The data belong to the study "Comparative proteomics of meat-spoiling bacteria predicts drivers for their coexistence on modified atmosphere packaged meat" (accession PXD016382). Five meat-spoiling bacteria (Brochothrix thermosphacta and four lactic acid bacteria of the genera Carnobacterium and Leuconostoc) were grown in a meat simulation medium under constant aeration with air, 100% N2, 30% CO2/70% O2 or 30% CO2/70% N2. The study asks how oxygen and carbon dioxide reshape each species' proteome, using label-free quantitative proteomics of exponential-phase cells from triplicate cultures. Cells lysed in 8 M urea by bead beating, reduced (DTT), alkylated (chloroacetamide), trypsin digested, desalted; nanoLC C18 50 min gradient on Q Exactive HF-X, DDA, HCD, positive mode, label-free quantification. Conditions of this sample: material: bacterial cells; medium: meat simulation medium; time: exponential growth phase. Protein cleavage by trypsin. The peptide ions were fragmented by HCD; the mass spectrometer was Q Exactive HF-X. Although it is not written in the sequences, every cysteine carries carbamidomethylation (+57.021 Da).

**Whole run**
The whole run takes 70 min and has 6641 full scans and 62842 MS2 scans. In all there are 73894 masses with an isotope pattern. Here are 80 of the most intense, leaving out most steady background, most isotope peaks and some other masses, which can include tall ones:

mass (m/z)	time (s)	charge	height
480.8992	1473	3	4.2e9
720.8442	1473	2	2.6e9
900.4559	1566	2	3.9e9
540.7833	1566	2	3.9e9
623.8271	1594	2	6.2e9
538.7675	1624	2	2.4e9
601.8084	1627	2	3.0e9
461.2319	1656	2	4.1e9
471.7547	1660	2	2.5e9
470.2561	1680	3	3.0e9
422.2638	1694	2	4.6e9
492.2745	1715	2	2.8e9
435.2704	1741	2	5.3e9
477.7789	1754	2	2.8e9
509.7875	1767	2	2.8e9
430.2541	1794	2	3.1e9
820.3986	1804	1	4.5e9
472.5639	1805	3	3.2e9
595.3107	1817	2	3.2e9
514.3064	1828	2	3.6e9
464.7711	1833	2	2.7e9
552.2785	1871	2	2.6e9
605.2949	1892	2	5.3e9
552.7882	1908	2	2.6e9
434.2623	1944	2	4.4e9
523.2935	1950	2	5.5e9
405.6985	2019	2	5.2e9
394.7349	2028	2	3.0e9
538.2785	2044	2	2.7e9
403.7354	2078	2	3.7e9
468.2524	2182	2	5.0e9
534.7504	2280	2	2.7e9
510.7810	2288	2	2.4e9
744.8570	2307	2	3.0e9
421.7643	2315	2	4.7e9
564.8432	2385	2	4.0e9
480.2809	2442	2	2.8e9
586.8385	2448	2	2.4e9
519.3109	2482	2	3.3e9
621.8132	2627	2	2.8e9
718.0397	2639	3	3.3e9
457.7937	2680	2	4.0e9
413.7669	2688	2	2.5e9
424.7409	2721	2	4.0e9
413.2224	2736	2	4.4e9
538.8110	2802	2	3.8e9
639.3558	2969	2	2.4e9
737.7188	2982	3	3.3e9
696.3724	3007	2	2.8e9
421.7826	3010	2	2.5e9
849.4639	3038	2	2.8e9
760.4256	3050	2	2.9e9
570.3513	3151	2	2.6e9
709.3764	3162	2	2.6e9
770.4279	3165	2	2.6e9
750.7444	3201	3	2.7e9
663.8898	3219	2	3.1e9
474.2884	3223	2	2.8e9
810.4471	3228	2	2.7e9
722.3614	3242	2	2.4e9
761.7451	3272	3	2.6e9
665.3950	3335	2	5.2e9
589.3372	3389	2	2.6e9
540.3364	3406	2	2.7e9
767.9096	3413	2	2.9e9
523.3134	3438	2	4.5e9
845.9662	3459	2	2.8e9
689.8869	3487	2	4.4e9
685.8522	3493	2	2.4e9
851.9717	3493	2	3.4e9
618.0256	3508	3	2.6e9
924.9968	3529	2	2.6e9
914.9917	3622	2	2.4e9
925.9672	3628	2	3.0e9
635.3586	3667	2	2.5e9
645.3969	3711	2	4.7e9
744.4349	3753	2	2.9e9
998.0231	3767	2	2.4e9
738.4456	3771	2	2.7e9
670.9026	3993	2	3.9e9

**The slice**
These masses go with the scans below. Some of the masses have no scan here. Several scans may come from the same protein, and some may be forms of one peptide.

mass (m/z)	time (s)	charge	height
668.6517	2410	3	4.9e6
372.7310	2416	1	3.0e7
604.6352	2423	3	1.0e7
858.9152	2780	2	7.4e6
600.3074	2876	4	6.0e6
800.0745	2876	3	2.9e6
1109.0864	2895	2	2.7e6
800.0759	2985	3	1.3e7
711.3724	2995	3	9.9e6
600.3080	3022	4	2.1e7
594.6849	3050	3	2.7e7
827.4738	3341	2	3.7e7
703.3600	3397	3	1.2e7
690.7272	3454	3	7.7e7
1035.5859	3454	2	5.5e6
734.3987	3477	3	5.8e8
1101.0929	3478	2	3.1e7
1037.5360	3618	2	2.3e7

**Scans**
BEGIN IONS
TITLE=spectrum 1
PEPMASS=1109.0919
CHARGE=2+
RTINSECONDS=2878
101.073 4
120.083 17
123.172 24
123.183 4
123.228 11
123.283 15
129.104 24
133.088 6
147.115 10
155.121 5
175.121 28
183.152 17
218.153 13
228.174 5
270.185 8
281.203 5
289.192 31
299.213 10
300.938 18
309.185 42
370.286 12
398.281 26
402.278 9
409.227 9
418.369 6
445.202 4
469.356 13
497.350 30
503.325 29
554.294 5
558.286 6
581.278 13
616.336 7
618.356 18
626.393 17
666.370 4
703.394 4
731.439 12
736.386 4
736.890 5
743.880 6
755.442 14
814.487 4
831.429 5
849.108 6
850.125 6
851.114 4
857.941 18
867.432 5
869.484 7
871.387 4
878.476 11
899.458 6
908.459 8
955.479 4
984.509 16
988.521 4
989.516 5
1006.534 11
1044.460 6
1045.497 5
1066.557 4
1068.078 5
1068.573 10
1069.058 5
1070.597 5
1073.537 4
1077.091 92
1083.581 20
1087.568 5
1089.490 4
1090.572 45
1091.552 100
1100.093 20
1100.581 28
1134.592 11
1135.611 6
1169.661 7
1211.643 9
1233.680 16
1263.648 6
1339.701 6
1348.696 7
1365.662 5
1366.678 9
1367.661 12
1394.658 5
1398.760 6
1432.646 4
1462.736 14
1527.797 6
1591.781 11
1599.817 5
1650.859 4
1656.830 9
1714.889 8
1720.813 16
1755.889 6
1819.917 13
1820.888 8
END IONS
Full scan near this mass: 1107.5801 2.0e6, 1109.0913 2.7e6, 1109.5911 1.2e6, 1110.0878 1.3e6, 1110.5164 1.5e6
Ions assigned:
147.115	y1
218.153	y2
289.192	y3
402.278	y4
503.325	y5
618.356	y6
731.439	y7
878.476	y8
1006.534	y9
1134.592	y10
1233.680	y11
1348.696	y12
1462.736	y13
1591.781	y14
1720.813	y15
1819.917	y16
228.174	b2
299.213	b3
398.281	b4
497.350	b5
626.393	b6
755.442	b7
869.484	b8
984.509	b9
1083.581	b10
1211.643	b11
1339.701	b12
743.880	b13²⁺
1599.817	b14
857.941	b15²⁺
908.459	b16²⁺
129.104	y1-H2O
988.521	y9-H2O
989.516	y9-NH3
1070.597	y10-CH4SO
1169.661	y11-CH4SO
1656.830	y15-CH4SO
1755.889	y16-CH4SO
281.203	b3-H2O
1066.557	b10-NH3
1650.859	b15-CH4SO
899.458	b16-H2O²⁺
370.286	a4
469.356	a5
1077.091	precursor-CH4SO²⁺
1100.093	precursor-H2O²⁺
1100.581	precursor-NH3²⁺
270.185	internal-VAV
101.073	imm. Q
Rank 1: KVAVVEENDVQQM(ox)IDTLAAK
Reliability: 99%

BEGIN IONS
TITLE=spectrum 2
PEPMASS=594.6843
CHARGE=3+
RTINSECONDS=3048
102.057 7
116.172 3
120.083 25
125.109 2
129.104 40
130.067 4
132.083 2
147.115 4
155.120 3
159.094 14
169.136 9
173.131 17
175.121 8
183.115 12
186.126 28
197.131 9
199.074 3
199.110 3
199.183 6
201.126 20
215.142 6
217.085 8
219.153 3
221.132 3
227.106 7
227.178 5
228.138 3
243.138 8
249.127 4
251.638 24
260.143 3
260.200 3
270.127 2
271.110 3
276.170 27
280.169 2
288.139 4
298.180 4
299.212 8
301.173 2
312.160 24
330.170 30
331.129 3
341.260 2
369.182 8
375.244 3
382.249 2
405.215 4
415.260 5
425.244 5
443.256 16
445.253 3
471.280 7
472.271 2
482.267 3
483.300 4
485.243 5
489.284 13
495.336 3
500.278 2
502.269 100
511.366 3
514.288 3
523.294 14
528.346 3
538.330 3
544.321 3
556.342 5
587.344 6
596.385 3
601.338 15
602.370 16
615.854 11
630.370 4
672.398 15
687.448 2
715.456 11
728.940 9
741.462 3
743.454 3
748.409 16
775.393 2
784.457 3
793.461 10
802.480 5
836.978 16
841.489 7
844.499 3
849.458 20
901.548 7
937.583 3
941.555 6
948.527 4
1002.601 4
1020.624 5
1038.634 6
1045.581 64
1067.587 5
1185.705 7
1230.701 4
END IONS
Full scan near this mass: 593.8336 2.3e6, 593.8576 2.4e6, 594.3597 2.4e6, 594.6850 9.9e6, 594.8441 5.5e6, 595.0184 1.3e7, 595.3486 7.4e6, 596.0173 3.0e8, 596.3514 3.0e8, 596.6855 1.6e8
Ions assigned:
175.121	y1
375.244	y3
489.284	y4
602.370	y5
715.456	y6
844.499	y7
941.555	y8
471.280	y8²⁺
514.288	y14³⁺
341.260	b3
511.366	b5
841.489	b8
1067.587	b10
102.057	imm. E
Rank 1: KIVGLTNDPELLNSIR
Reliability: 90%

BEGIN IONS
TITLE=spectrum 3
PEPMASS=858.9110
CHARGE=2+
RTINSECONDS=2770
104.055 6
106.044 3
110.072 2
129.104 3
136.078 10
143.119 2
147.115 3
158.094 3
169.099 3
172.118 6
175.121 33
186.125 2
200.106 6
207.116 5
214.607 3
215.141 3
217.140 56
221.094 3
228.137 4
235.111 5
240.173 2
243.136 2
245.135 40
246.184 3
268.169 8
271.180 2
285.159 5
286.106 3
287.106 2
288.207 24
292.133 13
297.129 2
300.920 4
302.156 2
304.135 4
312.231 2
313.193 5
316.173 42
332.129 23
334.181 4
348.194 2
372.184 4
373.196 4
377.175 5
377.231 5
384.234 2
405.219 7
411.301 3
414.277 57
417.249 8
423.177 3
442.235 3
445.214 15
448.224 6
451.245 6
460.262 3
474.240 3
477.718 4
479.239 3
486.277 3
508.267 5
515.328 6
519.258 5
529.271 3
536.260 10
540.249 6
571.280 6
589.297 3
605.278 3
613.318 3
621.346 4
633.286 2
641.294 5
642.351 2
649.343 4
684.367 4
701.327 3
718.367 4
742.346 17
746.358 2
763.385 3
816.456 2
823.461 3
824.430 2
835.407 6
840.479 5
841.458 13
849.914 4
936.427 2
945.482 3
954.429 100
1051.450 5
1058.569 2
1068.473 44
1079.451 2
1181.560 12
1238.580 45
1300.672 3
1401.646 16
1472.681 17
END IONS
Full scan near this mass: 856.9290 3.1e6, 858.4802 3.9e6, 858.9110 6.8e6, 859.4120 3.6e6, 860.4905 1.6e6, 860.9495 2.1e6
Ions assigned:
175.121	y1
540.249	y4
641.294	y5
742.346	y6
954.429	y8
477.718	y8²⁺
1068.473	y9
1181.560	y10
1238.580	y11
1401.646	y12
701.327	y12²⁺
1472.681	y13
245.135	b2
316.173	b3
479.239	b4
536.260	b5
649.343	b6
763.385	b7
158.094	y1-NH3
1051.450	y9-NH3
746.358	b7-NH3
217.140	a2
451.245	a4
508.267	a5
207.116	internal-AY-CO
221.094	internal-YG
228.137	internal-LN
235.111	internal-AY
285.159	internal-GLN
292.133	internal-AYG
334.181	internal-YGL
348.194	internal-IAY
405.219	internal-IAYG
448.224	internal-YGLN
104.055	imm. M
136.078	imm. Y
Rank 1: MIAYGLNPDTTYSDR
Reliability: 99%

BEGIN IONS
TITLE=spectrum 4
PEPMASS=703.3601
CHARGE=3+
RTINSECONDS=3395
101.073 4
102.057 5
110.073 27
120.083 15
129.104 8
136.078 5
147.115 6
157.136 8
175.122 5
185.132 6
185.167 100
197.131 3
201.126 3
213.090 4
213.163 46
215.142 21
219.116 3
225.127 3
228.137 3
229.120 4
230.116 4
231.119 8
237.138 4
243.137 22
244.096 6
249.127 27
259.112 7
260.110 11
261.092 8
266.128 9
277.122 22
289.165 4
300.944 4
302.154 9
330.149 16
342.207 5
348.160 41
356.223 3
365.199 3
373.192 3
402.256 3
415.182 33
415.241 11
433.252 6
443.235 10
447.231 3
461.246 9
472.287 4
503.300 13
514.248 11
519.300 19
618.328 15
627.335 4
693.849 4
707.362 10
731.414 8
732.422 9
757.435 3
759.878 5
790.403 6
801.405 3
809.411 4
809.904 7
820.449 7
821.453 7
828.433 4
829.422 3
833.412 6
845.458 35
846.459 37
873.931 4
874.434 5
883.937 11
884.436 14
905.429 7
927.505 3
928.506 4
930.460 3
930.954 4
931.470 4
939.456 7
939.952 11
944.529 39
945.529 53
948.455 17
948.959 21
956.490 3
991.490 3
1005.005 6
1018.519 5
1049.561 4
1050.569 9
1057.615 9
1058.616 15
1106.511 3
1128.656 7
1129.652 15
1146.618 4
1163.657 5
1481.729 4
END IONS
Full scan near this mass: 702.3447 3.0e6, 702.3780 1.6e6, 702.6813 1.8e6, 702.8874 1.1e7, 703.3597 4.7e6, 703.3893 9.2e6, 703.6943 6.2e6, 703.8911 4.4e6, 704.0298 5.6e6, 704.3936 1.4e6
Ions assigned:
415.182	y3
514.248	y4
627.335	y5
790.403	y6
905.429	y7
1018.519	y8
1146.618	y9
759.878	y12²⁺
883.937	y14²⁺
948.455	y15²⁺
1005.005	y16²⁺
213.163	b2
342.207	b3
833.412	b7
1481.729	b12
260.110	y2-H2O
261.092	y2-NH3
693.849	y11-NH3²⁺
939.456	y15-H2O²⁺
939.952	y15-NH3²⁺
185.167	a2
365.199	internal-VHQ
101.073	imm. Q
102.057	imm. E
110.073	imm. H
120.083	imm. F
136.078	imm. Y
884.436	y14²⁺ M+1
948.959	y15²⁺ M+1
Rank 1: VLETFDQEKIDYIVHQM
Reliability: 99%

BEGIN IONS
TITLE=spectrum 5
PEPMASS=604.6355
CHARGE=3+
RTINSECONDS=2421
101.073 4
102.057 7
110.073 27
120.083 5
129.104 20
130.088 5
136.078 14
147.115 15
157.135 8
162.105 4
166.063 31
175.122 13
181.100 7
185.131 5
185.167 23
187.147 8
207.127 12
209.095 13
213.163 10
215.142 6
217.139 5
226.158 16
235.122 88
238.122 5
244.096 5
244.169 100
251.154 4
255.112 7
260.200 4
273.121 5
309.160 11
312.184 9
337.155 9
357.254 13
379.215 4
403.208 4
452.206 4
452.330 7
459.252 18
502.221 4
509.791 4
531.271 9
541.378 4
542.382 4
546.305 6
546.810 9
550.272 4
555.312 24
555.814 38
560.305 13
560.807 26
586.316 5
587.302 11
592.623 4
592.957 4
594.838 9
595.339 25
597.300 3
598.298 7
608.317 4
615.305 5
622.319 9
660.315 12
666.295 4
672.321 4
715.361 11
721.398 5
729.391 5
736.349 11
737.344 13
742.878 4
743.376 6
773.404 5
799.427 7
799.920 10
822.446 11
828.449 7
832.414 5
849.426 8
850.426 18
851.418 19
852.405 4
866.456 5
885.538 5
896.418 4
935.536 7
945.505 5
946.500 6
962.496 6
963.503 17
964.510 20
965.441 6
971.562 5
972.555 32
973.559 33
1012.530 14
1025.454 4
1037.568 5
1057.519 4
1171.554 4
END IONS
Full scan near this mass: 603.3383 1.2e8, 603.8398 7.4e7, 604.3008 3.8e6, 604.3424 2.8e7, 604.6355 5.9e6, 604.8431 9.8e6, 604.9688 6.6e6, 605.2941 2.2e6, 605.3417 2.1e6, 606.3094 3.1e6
Ions assigned:
175.122	y1
312.184	y2
459.252	y3
622.319	y4
736.349	y5
965.441	y7
672.321	y10²⁺
832.414	y14-H2O²⁺
209.095	b2-H2O
337.155	b4-H2O
587.302	b6-H2O
715.361	b7-H2O
828.449	b8-H2O
1057.519	b10-H2O
1171.554	b11-H2O
102.057	a1
598.298	precursor-H2O³⁺
101.073	imm. Q
110.073	imm. H
120.083	imm. F
136.078	imm. Y
Rank 1: EPGALHQLNDNYFHR via the M+1 peak
Reliability: 90%

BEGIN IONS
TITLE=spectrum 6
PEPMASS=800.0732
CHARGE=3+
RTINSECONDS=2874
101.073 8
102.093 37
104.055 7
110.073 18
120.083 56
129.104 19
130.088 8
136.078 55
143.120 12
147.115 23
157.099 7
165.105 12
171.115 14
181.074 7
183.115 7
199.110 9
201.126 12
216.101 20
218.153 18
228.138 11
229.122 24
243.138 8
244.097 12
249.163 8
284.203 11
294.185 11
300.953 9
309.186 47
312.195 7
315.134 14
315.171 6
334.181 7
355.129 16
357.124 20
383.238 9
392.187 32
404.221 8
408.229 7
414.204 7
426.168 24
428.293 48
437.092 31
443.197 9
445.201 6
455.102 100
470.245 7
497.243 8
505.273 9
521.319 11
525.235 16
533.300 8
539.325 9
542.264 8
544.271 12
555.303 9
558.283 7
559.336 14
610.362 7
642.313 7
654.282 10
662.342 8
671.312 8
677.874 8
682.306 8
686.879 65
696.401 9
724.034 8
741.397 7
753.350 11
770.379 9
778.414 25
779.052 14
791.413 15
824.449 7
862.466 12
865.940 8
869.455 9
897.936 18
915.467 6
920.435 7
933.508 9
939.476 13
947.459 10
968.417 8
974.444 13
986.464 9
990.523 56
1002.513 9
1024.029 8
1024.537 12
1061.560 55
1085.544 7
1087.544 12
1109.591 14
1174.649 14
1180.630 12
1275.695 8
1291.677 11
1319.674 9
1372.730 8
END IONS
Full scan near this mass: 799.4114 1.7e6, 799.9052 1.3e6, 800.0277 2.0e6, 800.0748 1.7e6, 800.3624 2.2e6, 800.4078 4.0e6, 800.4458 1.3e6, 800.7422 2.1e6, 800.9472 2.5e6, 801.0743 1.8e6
Ions assigned:
147.115	y1
218.153	y2
428.293	y4
559.336	y5
696.401	y6
824.449	y7
939.476	y8
470.245	y8²⁺
1109.591	y10
555.303	y10²⁺
1180.630	y11
897.936	y16²⁺
947.459	y17²⁺
1085.544	y19²⁺
724.034	y19³⁺
229.122	b2
392.187	b3
505.273	b4
741.397	b6
869.455	b7
1087.544	b9
544.271	b9²⁺
920.435	b16²⁺
129.104	y1-H2O
130.088	y1-NH3
404.221	y7-NH3²⁺
865.940	y16-CH4SO²⁺
915.467	y17-CH4SO²⁺
201.126	a2
414.204	internal-GLDQ
101.073	imm. Q
104.055	imm. M
110.073	imm. H
136.078	imm. Y
Rank 1: IDYIVHQM(ox)AMAGLDQHMPLAK
Reliability: 98%
Likely also present: VGAPTIAGATVEGTVEK, 2+, precursor 800.45. Ions: b2 157.099, b3 228.138, y5 533.300, b6 539.325, b7 610.362, y6 662.342, y8 862.466, y10 990.523, y11 1061.560, y12 1174.649, y13 1275.695

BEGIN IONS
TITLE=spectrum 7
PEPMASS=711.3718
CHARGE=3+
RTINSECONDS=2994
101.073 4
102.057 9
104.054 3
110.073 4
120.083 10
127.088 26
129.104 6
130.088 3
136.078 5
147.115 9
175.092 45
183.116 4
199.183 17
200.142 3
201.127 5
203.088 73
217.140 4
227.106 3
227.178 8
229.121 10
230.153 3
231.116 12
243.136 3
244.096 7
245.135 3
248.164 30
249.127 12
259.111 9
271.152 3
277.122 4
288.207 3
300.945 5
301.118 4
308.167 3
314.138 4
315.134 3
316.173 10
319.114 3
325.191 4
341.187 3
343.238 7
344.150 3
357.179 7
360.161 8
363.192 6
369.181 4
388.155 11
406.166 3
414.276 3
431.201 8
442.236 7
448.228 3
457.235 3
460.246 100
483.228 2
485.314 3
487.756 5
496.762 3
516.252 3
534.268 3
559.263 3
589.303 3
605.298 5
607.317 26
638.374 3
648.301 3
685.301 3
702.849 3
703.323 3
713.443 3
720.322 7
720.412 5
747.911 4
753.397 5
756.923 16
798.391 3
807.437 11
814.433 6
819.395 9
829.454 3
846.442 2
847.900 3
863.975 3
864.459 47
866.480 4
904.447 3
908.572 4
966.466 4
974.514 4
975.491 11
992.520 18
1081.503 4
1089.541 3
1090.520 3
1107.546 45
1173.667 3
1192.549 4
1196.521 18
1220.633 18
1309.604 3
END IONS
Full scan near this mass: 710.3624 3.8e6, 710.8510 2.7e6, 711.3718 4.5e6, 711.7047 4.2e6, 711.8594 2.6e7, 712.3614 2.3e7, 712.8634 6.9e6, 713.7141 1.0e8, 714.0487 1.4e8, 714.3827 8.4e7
Ions assigned: no ion series assigned
Rank 1: unknown

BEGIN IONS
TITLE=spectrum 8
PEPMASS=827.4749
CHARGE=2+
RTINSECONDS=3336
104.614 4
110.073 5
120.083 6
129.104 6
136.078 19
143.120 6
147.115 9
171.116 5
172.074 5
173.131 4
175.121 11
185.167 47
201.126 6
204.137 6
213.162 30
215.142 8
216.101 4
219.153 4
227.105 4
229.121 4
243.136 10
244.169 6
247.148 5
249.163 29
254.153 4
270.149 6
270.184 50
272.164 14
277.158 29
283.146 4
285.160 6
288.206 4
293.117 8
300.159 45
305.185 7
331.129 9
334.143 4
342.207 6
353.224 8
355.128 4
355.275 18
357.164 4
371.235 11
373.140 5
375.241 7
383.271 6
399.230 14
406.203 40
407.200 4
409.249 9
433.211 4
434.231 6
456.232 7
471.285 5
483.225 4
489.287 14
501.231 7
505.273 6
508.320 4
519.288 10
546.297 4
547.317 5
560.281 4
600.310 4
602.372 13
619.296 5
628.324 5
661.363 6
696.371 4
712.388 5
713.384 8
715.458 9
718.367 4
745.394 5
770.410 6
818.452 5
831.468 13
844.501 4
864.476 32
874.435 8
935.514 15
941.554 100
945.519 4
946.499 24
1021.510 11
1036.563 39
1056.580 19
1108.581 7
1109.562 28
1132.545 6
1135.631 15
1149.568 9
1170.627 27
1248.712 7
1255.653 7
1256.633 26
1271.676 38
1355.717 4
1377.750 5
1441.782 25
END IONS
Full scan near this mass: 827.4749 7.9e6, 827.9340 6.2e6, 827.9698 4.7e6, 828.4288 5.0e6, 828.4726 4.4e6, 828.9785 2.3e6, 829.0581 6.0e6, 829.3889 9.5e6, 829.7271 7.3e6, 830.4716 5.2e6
Relative to scan 2, the neutral mass is about 128.10 Da lighter. Shared peaks include that scan's y1, y3, y4, y5, y6, y7, y8 and y8²⁺. Shifted by that mass: that scan's b3 to 213.162 (b2 here), b5 to 383.271 (b4 here), b8 to 713.384 (b7 here).
Ions assigned:
175.121	y1
288.206	y2
375.241	y3
489.287	y4
602.372	y5
715.458	y6
844.501	y7
941.554	y8
471.285	y8²⁺
1056.580	y9
1170.627	y10
1271.676	y11
1441.782	y13
213.162	b2
270.184	b3
383.271	b4
713.384	b7
712.388	y13-H2O²⁺
696.371	b7-NH3
185.167	a2
355.275	a4
254.153	internal-GLT-H2O
272.164	internal-GLT
331.129	internal-TND
371.235	internal-VGLT
Rank 1: IVGLTNDPELLNSIR
Reliability: 99%
Likely also present: ADIVFYNGLNLETGK, 2+, precursor 827.44. Ions: y1 147.115, y2 204.137, b3 300.159, y3 305.185, b4 399.230, y4 434.231, b5 546.297, y5 547.317, y6 661.363, y8 831.468, y9 945.519, y10 1108.581, y11 1255.653

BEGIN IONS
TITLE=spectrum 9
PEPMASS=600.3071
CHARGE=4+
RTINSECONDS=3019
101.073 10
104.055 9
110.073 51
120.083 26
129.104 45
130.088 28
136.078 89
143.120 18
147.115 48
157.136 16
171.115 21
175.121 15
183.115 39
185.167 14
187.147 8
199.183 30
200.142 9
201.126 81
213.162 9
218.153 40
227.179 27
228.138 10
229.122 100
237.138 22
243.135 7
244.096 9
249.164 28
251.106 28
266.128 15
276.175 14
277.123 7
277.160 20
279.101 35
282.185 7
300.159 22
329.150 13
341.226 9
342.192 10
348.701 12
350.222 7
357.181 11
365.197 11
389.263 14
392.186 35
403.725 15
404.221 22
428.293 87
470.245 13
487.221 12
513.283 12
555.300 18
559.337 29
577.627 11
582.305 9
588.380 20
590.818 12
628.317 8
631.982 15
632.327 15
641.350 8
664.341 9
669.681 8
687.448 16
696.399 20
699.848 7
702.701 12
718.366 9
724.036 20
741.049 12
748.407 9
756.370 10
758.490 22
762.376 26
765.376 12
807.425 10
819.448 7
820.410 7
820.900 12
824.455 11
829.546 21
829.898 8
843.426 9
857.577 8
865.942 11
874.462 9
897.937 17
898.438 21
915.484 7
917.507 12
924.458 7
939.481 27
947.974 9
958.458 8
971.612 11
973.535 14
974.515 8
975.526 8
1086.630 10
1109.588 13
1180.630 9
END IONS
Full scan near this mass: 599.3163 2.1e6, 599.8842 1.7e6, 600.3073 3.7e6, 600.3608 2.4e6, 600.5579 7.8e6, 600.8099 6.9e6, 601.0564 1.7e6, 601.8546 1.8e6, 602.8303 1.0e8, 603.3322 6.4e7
Same neutral mass as scan 6, in a different charge state, but 2 min later. A modification may sit on another residue here, which would move the fragments between the two sites. Recurring here: that scan's y7, y8, y8²⁺, y10, y10²⁺, y11, y16²⁺ and y19³⁺.
Ions assigned:
147.115	y1
218.153	y2
428.293	y4
559.337	y5
696.399	y6
348.701	y6²⁺
824.455	y7
939.481	y8
470.245	y8²⁺
1109.588	y10
555.300	y10²⁺
1180.630	y11
590.818	y11²⁺
664.341	y12²⁺
699.848	y13²⁺
765.376	y14²⁺
897.937	y16²⁺
631.982	y17³⁺
669.681	y18³⁺
724.036	y19³⁺
762.376	y20³⁺
229.122	b2
392.186	b3
129.104	y1-H2O
130.088	y1-NH3
200.142	y2-H2O
807.425	y7-NH3
404.221	y7-NH3²⁺
582.305	y11-NH3²⁺
756.370	y14-H2O²⁺
820.410	y15-H2O²⁺
820.900	y15-NH3²⁺
865.942	y16-CH4SO²⁺
201.126	a2
143.120	internal-GL-CO
171.115	internal-GL
185.167	internal-IV-CO
213.162	internal-IV
237.138	internal-VH
244.096	internal-DQ
249.164	internal-YI-CO
251.106	internal-DY-CO
266.128	internal-HQ
277.160	internal-YI
279.101	internal-DY
282.185	internal-PLA
342.192	internal-MPL
350.222	internal-IVH
357.181	internal-LDQ
365.197	internal-VHQ
101.073	imm. Q
104.055	imm. M
110.073	imm. H
136.078	imm. Y
898.438	y16²⁺ M+1
Rank 1: IDYIVHQMAM(ox)AGLDQHMPLAK
Reliability: 95%

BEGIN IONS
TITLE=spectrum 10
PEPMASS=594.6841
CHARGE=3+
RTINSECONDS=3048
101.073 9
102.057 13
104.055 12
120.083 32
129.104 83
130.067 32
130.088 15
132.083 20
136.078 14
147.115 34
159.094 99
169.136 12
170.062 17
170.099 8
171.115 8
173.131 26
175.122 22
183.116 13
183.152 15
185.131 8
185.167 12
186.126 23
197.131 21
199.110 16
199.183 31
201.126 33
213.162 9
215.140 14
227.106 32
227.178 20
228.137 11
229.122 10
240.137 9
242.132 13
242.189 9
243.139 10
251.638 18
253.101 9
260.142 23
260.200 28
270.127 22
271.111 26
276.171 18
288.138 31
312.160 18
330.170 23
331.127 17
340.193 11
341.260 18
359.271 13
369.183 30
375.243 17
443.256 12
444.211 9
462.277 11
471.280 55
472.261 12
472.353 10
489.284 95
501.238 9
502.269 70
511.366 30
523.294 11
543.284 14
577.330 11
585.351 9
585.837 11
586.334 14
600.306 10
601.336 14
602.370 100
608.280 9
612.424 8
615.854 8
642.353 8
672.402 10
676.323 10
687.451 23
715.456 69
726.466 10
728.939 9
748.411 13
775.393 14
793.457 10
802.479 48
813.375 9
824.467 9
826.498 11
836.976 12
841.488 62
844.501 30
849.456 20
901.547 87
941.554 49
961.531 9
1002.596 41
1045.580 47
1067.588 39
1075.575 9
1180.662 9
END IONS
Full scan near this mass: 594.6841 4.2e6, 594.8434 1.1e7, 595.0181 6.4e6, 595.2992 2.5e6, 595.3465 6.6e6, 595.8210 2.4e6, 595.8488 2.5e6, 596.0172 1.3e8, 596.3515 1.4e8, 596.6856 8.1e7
The same precursor as scan 2 and at about the same time. Recurring here: scan 2's y1, y3, y4, y5, y6, y7, y8 and y8²⁺.
Ions assigned:
175.122	y1
375.243	y3
489.284	y4
602.370	y5
715.456	y6
844.501	y7
941.554	y8
471.280	y8²⁺
242.189	b2
341.260	b3
511.366	b5
726.466	b7
841.488	b8
1067.588	b10
1180.662	b11
472.261	y4-NH3
462.277	y8-H2O²⁺
824.467	b8-NH3
331.127	internal-TND
340.193	internal-PEL
102.057	imm. E
Rank 1: KIVGLTNDPELLNSIR
Reliability: 99%

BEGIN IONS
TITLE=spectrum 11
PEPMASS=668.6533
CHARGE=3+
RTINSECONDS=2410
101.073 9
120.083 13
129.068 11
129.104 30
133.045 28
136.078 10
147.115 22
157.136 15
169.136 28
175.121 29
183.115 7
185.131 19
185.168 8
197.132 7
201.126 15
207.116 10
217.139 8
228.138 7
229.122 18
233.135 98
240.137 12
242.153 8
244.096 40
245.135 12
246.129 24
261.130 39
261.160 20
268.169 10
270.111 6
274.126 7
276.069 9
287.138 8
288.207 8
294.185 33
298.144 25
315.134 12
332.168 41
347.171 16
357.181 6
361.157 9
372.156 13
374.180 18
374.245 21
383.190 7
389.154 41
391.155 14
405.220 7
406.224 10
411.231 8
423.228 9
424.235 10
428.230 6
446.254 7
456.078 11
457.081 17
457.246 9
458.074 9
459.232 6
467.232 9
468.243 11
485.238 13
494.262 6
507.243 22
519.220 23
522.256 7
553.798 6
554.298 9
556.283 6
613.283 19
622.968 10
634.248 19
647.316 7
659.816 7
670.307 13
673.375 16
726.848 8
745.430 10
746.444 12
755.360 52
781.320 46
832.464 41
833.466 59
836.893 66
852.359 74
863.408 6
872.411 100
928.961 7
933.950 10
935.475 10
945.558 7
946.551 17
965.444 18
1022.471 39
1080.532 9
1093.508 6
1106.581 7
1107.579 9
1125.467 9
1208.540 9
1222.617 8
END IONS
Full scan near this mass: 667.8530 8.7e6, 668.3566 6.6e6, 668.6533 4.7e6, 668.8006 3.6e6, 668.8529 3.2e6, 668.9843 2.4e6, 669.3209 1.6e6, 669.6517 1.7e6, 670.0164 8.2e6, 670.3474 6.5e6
Ions assigned:
175.121	y1
446.254	y3
507.243	y8²⁺
613.283	y10²⁺
670.307	y11²⁺
726.848	y12²⁺
755.360	y13²⁺
836.893	y14²⁺
872.411	y15²⁺
928.961	y16²⁺
261.130	b2
332.168	b3
1208.540	y10-NH3
863.408	y15-H2O²⁺
197.132	b2-CH4SO
268.169	b3-CH4SO
233.135	a2
647.316	precursor-CH4SO³⁺
405.220	internal-IAYG
136.078	imm. Y
Rank 1: M(ox)IAYGLNPDTTYSDRDR
Reliability: 99%
Likely also present: GADAGLAFDGDGDR, 2+, precursor 668.80. Ions: b2 129.068, b3 244.096, b4 315.134, y3 347.171, b5 372.156, b6 485.238, y5 519.220, b7 556.283, y6 634.248, y7 781.320, y8 852.359, y9 965.444, y10 1022.471, y11 1093.508

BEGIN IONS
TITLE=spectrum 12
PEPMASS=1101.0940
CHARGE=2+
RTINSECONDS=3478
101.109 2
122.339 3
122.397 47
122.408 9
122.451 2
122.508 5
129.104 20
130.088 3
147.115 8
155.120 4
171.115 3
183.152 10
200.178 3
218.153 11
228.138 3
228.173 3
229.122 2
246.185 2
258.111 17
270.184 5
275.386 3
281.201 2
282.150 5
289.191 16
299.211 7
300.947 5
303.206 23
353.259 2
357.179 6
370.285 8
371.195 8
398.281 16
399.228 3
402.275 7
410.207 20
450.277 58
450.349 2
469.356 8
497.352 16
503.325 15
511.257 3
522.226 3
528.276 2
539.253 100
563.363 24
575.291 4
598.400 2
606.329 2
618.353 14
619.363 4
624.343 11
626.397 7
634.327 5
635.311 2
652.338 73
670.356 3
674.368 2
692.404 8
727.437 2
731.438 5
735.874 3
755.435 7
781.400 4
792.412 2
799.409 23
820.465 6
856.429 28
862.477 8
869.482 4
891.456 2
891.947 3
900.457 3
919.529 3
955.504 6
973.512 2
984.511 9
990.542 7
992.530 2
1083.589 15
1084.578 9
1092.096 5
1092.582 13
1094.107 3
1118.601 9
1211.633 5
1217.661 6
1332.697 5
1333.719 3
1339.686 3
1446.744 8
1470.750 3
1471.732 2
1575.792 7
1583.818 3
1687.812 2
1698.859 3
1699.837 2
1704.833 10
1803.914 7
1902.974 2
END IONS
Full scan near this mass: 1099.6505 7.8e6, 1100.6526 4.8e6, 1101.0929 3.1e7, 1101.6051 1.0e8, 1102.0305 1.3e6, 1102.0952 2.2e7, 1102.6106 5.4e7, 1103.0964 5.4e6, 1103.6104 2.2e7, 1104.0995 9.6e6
Compared with scan 1, the neutral mass is about 16.00 Da lighter. The peaks in common include that scan's b11, y1, y2, y3, y4, y5, y6 and y7. Shifted by that mass, divided by the ion's charge: that scan's b13²⁺ to 735.874, b14 to 1583.818, b16²⁺ to 900.457, y8 to 862.477, y9 to 990.542.
Ions assigned:
147.115	y1
218.153	y2
289.191	y3
402.275	y4
503.325	y5
618.353	y6
731.438	y7
862.477	y8
990.542	y9
1118.601	y10
1217.661	y11
1332.697	y12
1446.744	y13
1575.792	y14
1704.833	y15
1803.914	y16
1902.974	y17
228.173	b2
299.211	b3
398.281	b4
497.352	b5
626.397	b6
755.435	b7
869.482	b8
984.511	b9
1083.589	b10
1211.633	b11
606.329	b11²⁺
670.356	b12²⁺
1470.750	b13
735.874	b13²⁺
1583.818	b14
792.412	b14²⁺
1698.859	b15
900.457	b16²⁺
992.530	b18²⁺
129.104	y1-H2O
130.088	y1-NH3
973.512	y9-NH3
1687.812	y15-NH3
281.201	b3-H2O
891.456	b16-H2O²⁺
891.947	b16-NH3²⁺
101.109	a1
200.178	a2
370.285	a4
469.356	a5
598.400	a6
1092.096	precursor-H2O²⁺
1092.582	precursor-NH3²⁺
270.184	internal-VAV
399.228	internal-AVVE
Rank 1: KVAVVEENDVQQMIDTLAAK
Reliability: 99%

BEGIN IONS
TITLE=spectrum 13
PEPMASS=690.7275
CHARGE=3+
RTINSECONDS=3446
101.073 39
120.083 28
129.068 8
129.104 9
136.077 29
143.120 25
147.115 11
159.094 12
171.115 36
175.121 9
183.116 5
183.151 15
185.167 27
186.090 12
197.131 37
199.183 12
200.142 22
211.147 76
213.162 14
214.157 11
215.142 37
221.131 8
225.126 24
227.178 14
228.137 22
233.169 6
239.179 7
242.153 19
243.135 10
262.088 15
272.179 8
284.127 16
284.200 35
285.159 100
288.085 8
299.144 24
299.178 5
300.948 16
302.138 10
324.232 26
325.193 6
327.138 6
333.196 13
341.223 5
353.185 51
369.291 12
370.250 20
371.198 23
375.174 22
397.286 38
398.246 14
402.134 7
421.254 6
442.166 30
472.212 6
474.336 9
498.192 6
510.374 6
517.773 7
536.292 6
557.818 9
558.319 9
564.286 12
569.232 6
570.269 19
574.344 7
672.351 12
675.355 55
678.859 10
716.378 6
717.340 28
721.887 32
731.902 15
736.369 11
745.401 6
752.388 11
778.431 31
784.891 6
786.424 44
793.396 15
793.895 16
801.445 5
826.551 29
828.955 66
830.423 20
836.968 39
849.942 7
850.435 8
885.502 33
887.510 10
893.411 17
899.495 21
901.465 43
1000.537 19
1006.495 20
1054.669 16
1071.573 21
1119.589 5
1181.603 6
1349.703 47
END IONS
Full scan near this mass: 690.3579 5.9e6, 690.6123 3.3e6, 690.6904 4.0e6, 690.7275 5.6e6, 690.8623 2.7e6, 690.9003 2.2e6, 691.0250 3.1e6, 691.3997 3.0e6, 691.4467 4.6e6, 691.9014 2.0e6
Ions assigned:
147.115	y1
333.196	y2
574.344	y4
786.424	y6
1349.703	y11
675.355	y11²⁺
731.902	y12²⁺
836.968	y14²⁺
171.115	b2
285.159	b3
398.246	b4
129.104	y1-H2O
143.120	a2
370.250	a4
299.178	internal-ANL
324.232	internal-LPL
325.193	internal-NLP
564.286	internal-PESHI
101.073	imm. Q
159.094	imm. W
Rank 1: VANLPLIPESHIPDQLWK
Reliability: 99%

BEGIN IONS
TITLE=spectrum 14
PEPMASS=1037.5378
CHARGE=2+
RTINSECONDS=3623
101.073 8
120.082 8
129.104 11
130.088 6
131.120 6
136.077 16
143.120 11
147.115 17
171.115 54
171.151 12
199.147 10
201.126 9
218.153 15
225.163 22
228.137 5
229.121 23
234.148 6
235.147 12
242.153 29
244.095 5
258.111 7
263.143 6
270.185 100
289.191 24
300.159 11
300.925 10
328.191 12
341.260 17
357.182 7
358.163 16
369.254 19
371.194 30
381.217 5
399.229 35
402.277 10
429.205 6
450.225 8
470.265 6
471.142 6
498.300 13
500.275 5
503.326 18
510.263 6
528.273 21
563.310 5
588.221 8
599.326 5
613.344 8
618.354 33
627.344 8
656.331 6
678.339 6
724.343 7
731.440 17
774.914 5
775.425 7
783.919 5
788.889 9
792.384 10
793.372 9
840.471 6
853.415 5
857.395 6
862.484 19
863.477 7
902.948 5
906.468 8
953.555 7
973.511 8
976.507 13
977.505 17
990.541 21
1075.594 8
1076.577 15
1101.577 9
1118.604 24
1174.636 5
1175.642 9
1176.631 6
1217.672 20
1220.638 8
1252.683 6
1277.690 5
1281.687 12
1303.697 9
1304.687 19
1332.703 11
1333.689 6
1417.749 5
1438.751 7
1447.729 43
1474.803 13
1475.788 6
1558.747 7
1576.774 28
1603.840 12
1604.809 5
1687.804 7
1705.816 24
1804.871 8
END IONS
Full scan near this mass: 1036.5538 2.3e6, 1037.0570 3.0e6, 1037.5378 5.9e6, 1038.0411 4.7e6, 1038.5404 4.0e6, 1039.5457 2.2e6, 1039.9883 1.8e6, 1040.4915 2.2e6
Compared with scan 12, this peptide measures about 127.11 Da lighter. The peaks in common include scan 12's y5, y6, y7, y8, y9, y10, y11 and y12. Shifted by that mass: that scan's b9 to 857.395 (b8 here).
Ions assigned:
147.115	y1
218.153	y2
289.191	y3
402.277	y4
503.326	y5
618.354	y6
731.440	y7
862.484	y8
990.541	y9
1118.604	y10
1217.672	y11
1332.703	y12
1447.729	y13
1576.774	y14
788.889	y14²⁺
1705.816	y15
853.415	y15²⁺
902.948	y16²⁺
171.115	b2
270.185	b3
369.254	b4
498.300	b5
627.344	b6
857.395	b8
129.104	y1-H2O
130.088	y1-NH3
201.126	y2-NH3
973.511	y9-NH3
1101.577	y10-NH3
1687.804	y15-H2O
143.120	a2
341.260	a4
171.151	internal-VV-CO
199.147	internal-VV
228.137	internal-VQ
229.121	internal-VE
328.191	internal-VVE
358.163	internal-VEE
399.229	internal-AVVE
101.073	imm. Q
Rank 1: VAVVEEN(deam)DVQQMIDTLAAK
Reliability: 98%

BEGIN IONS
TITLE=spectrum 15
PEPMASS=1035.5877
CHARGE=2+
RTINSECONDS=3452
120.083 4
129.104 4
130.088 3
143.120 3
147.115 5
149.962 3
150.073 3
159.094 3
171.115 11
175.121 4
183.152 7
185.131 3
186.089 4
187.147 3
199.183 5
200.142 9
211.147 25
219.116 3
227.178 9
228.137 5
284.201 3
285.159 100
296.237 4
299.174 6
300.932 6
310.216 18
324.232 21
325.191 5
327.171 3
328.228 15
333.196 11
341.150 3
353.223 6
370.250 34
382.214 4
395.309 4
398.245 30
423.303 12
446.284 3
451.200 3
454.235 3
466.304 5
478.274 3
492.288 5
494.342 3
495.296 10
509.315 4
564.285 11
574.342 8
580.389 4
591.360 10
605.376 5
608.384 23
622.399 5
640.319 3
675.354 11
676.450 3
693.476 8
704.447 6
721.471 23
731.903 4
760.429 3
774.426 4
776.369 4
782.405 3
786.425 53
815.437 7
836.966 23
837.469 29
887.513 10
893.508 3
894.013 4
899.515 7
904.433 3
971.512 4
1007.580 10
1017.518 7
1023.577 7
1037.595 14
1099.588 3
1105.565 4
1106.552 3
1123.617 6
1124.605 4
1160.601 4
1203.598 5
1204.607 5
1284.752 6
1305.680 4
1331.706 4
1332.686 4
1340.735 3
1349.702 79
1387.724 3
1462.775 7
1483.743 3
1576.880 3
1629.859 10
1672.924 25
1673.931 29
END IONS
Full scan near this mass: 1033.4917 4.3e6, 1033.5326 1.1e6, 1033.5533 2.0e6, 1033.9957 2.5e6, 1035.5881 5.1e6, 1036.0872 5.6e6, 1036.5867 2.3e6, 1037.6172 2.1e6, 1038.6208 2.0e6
The same neutral mass as scan 13, in a different charge state and at about the same time. Shared peaks include that scan's y1, y2, y4, y6, y11, y11²⁺, y12²⁺ and y14²⁺.
Ions assigned:
147.115	y1
333.196	y2
446.284	y3
574.342	y4
786.425	y6
899.515	y7
1349.702	y11
675.354	y11²⁺
1462.775	y12
731.903	y12²⁺
1672.924	y14
836.966	y14²⁺
893.508	y15²⁺
171.115	b2
285.159	b3
398.245	b4
495.296	b5
608.384	b6
721.471	b7
1284.752	b12
129.104	y1-H2O
130.088	y1-NH3
1332.686	y11-NH3
478.274	b5-NH3
591.360	b6-NH3
704.447	b7-NH3
143.120	a2
370.250	a4
580.389	a6
693.476	a7
183.152	internal-LP-CO
186.089	internal-AN
199.183	internal-LI-CO
200.142	internal-NL-CO
211.147	internal-LP
227.178	internal-LI
228.137	internal-NL
299.174	internal-ANL
324.232	internal-LPL
325.191	internal-NLP
341.150	internal-PDQ
451.200	internal-PESH
454.235	internal-IPDQ
564.285	internal-PESHI
640.319	internal-PDQLW
159.094	imm. W
837.469	y14²⁺ M+1
894.013	y15²⁺ M+1
1673.931	y14 M+1
Rank 1: VANLPLIPESHIPDQLWK
Reliability: 99%

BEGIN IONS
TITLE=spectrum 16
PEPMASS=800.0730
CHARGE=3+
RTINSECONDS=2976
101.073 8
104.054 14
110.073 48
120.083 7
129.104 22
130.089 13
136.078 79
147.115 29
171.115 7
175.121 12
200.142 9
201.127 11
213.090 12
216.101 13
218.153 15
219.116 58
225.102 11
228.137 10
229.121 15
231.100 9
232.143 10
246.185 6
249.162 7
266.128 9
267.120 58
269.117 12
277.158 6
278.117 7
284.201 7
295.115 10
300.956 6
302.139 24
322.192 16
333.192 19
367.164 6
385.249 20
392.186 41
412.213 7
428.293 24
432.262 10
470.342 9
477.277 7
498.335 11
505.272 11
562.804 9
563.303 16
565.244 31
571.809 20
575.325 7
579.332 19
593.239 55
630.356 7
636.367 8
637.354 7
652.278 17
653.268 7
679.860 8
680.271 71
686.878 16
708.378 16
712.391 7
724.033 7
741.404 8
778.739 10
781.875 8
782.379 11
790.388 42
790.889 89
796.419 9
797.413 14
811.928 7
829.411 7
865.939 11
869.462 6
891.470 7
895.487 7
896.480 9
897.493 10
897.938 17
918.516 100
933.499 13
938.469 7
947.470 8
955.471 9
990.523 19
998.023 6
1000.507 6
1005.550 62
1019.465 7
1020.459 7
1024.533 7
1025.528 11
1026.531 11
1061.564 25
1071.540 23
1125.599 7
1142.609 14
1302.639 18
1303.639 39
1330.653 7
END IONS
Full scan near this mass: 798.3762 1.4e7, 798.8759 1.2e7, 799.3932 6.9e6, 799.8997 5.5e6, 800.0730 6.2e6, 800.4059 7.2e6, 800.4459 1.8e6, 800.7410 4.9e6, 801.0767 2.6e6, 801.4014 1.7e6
The same precursor as scan 6, but 2 min later. A modification may sit on another residue here, which would move the fragments between the two sites. Shared peaks include scan 6's b6, b7, y1, y2, y4, y16²⁺, y17²⁺ and y19³⁺.
Ions assigned:
147.115	y1
218.153	y2
428.293	y4
575.325	y5
712.391	y6
955.471	y8
563.303	y10²⁺
829.411	y15²⁺
897.938	y16²⁺
947.470	y17²⁺
724.033	y19³⁺
229.121	b2
392.186	b3
505.272	b4
741.404	b6
869.462	b7
1000.507	b8
1071.540	b9
1330.653	b12
129.104	y1-H2O
130.089	y1-NH3
200.142	y2-H2O
412.213	y7-NH3²⁺
797.413	y15-CH4SO²⁺
865.939	y16-CH4SO²⁺
938.469	y17-H2O²⁺
201.127	a2
477.277	a4
778.739	precursor-CH4SO³⁺
101.073	imm. Q
104.054	imm. M
110.073	imm. H
136.078	imm. Y
Rank 1: IDYIVHQMAMAGLDQHM(ox)PLAK
Reliability: 99%

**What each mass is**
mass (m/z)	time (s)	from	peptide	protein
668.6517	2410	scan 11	M(ox)IAYGLNPDTTYSDRDR	Putative pyruvate, phosphate dikinase regulatory protein (A0AAW9K6T9)
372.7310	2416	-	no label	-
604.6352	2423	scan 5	EPGALHQLNDNYFHR via the M+1 peak	Putative pyruvate, phosphate dikinase regulatory protein (A0AAW9K6T9)
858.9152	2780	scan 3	MIAYGLNPDTTYSDR	Putative pyruvate, phosphate dikinase regulatory protein (A0AAW9K6T9)
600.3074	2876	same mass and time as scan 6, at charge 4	IDYIVHQM(ox)AMAGLDQHMPLAK	adhE
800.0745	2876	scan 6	IDYIVHQM(ox)AMAGLDQHMPLAK	adhE
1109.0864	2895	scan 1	KVAVVEENDVQQM(ox)IDTLAAK	adhE
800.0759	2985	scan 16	IDYIVHQMAMAGLDQHM(ox)PLAK	adhE
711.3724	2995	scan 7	no label	-
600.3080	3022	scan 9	IDYIVHQMAM(ox)AGLDQHMPLAK	adhE
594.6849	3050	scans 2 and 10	KIVGLTNDPELLNSIR	Putative pyruvate, phosphate dikinase regulatory protein (A0AAW9K6T9)
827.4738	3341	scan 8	IVGLTNDPELLNSIR	Putative pyruvate, phosphate dikinase regulatory protein (A0AAW9K6T9)
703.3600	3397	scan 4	VLETFDQEKIDYIVHQM	adhE
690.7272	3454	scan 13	VANLPLIPESHIPDQLWK	Putative pyruvate, phosphate dikinase regulatory protein (A0AAW9K6T9)
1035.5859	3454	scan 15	VANLPLIPESHIPDQLWK	Putative pyruvate, phosphate dikinase regulatory protein (A0AAW9K6T9)
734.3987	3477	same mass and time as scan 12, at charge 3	KVAVVEENDVQQMIDTLAAK	adhE
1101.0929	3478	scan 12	KVAVVEENDVQQMIDTLAAK	adhE
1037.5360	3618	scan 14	VAVVEEN(deam)DVQQMIDTLAAK	adhE

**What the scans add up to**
- Scans 1, 4, 6, 9, 12, 14 and 16: 4 peptides of Aldehyde-alcohol dehydrogenase (adhE, A0AAW9JXB7). These scans cover residues 9-28 and 35-64 of its 869 residues.
- Scans 2, 3, 5, 8, 10, 11, 13 and 15: 6 peptides of Putative pyruvate, phosphate dikinase regulatory protein (RAK27_04905, A0AAW9K6T9). These scans cover residues 110-124, 172-189, 194-209 and 213-229 of its 276 residues.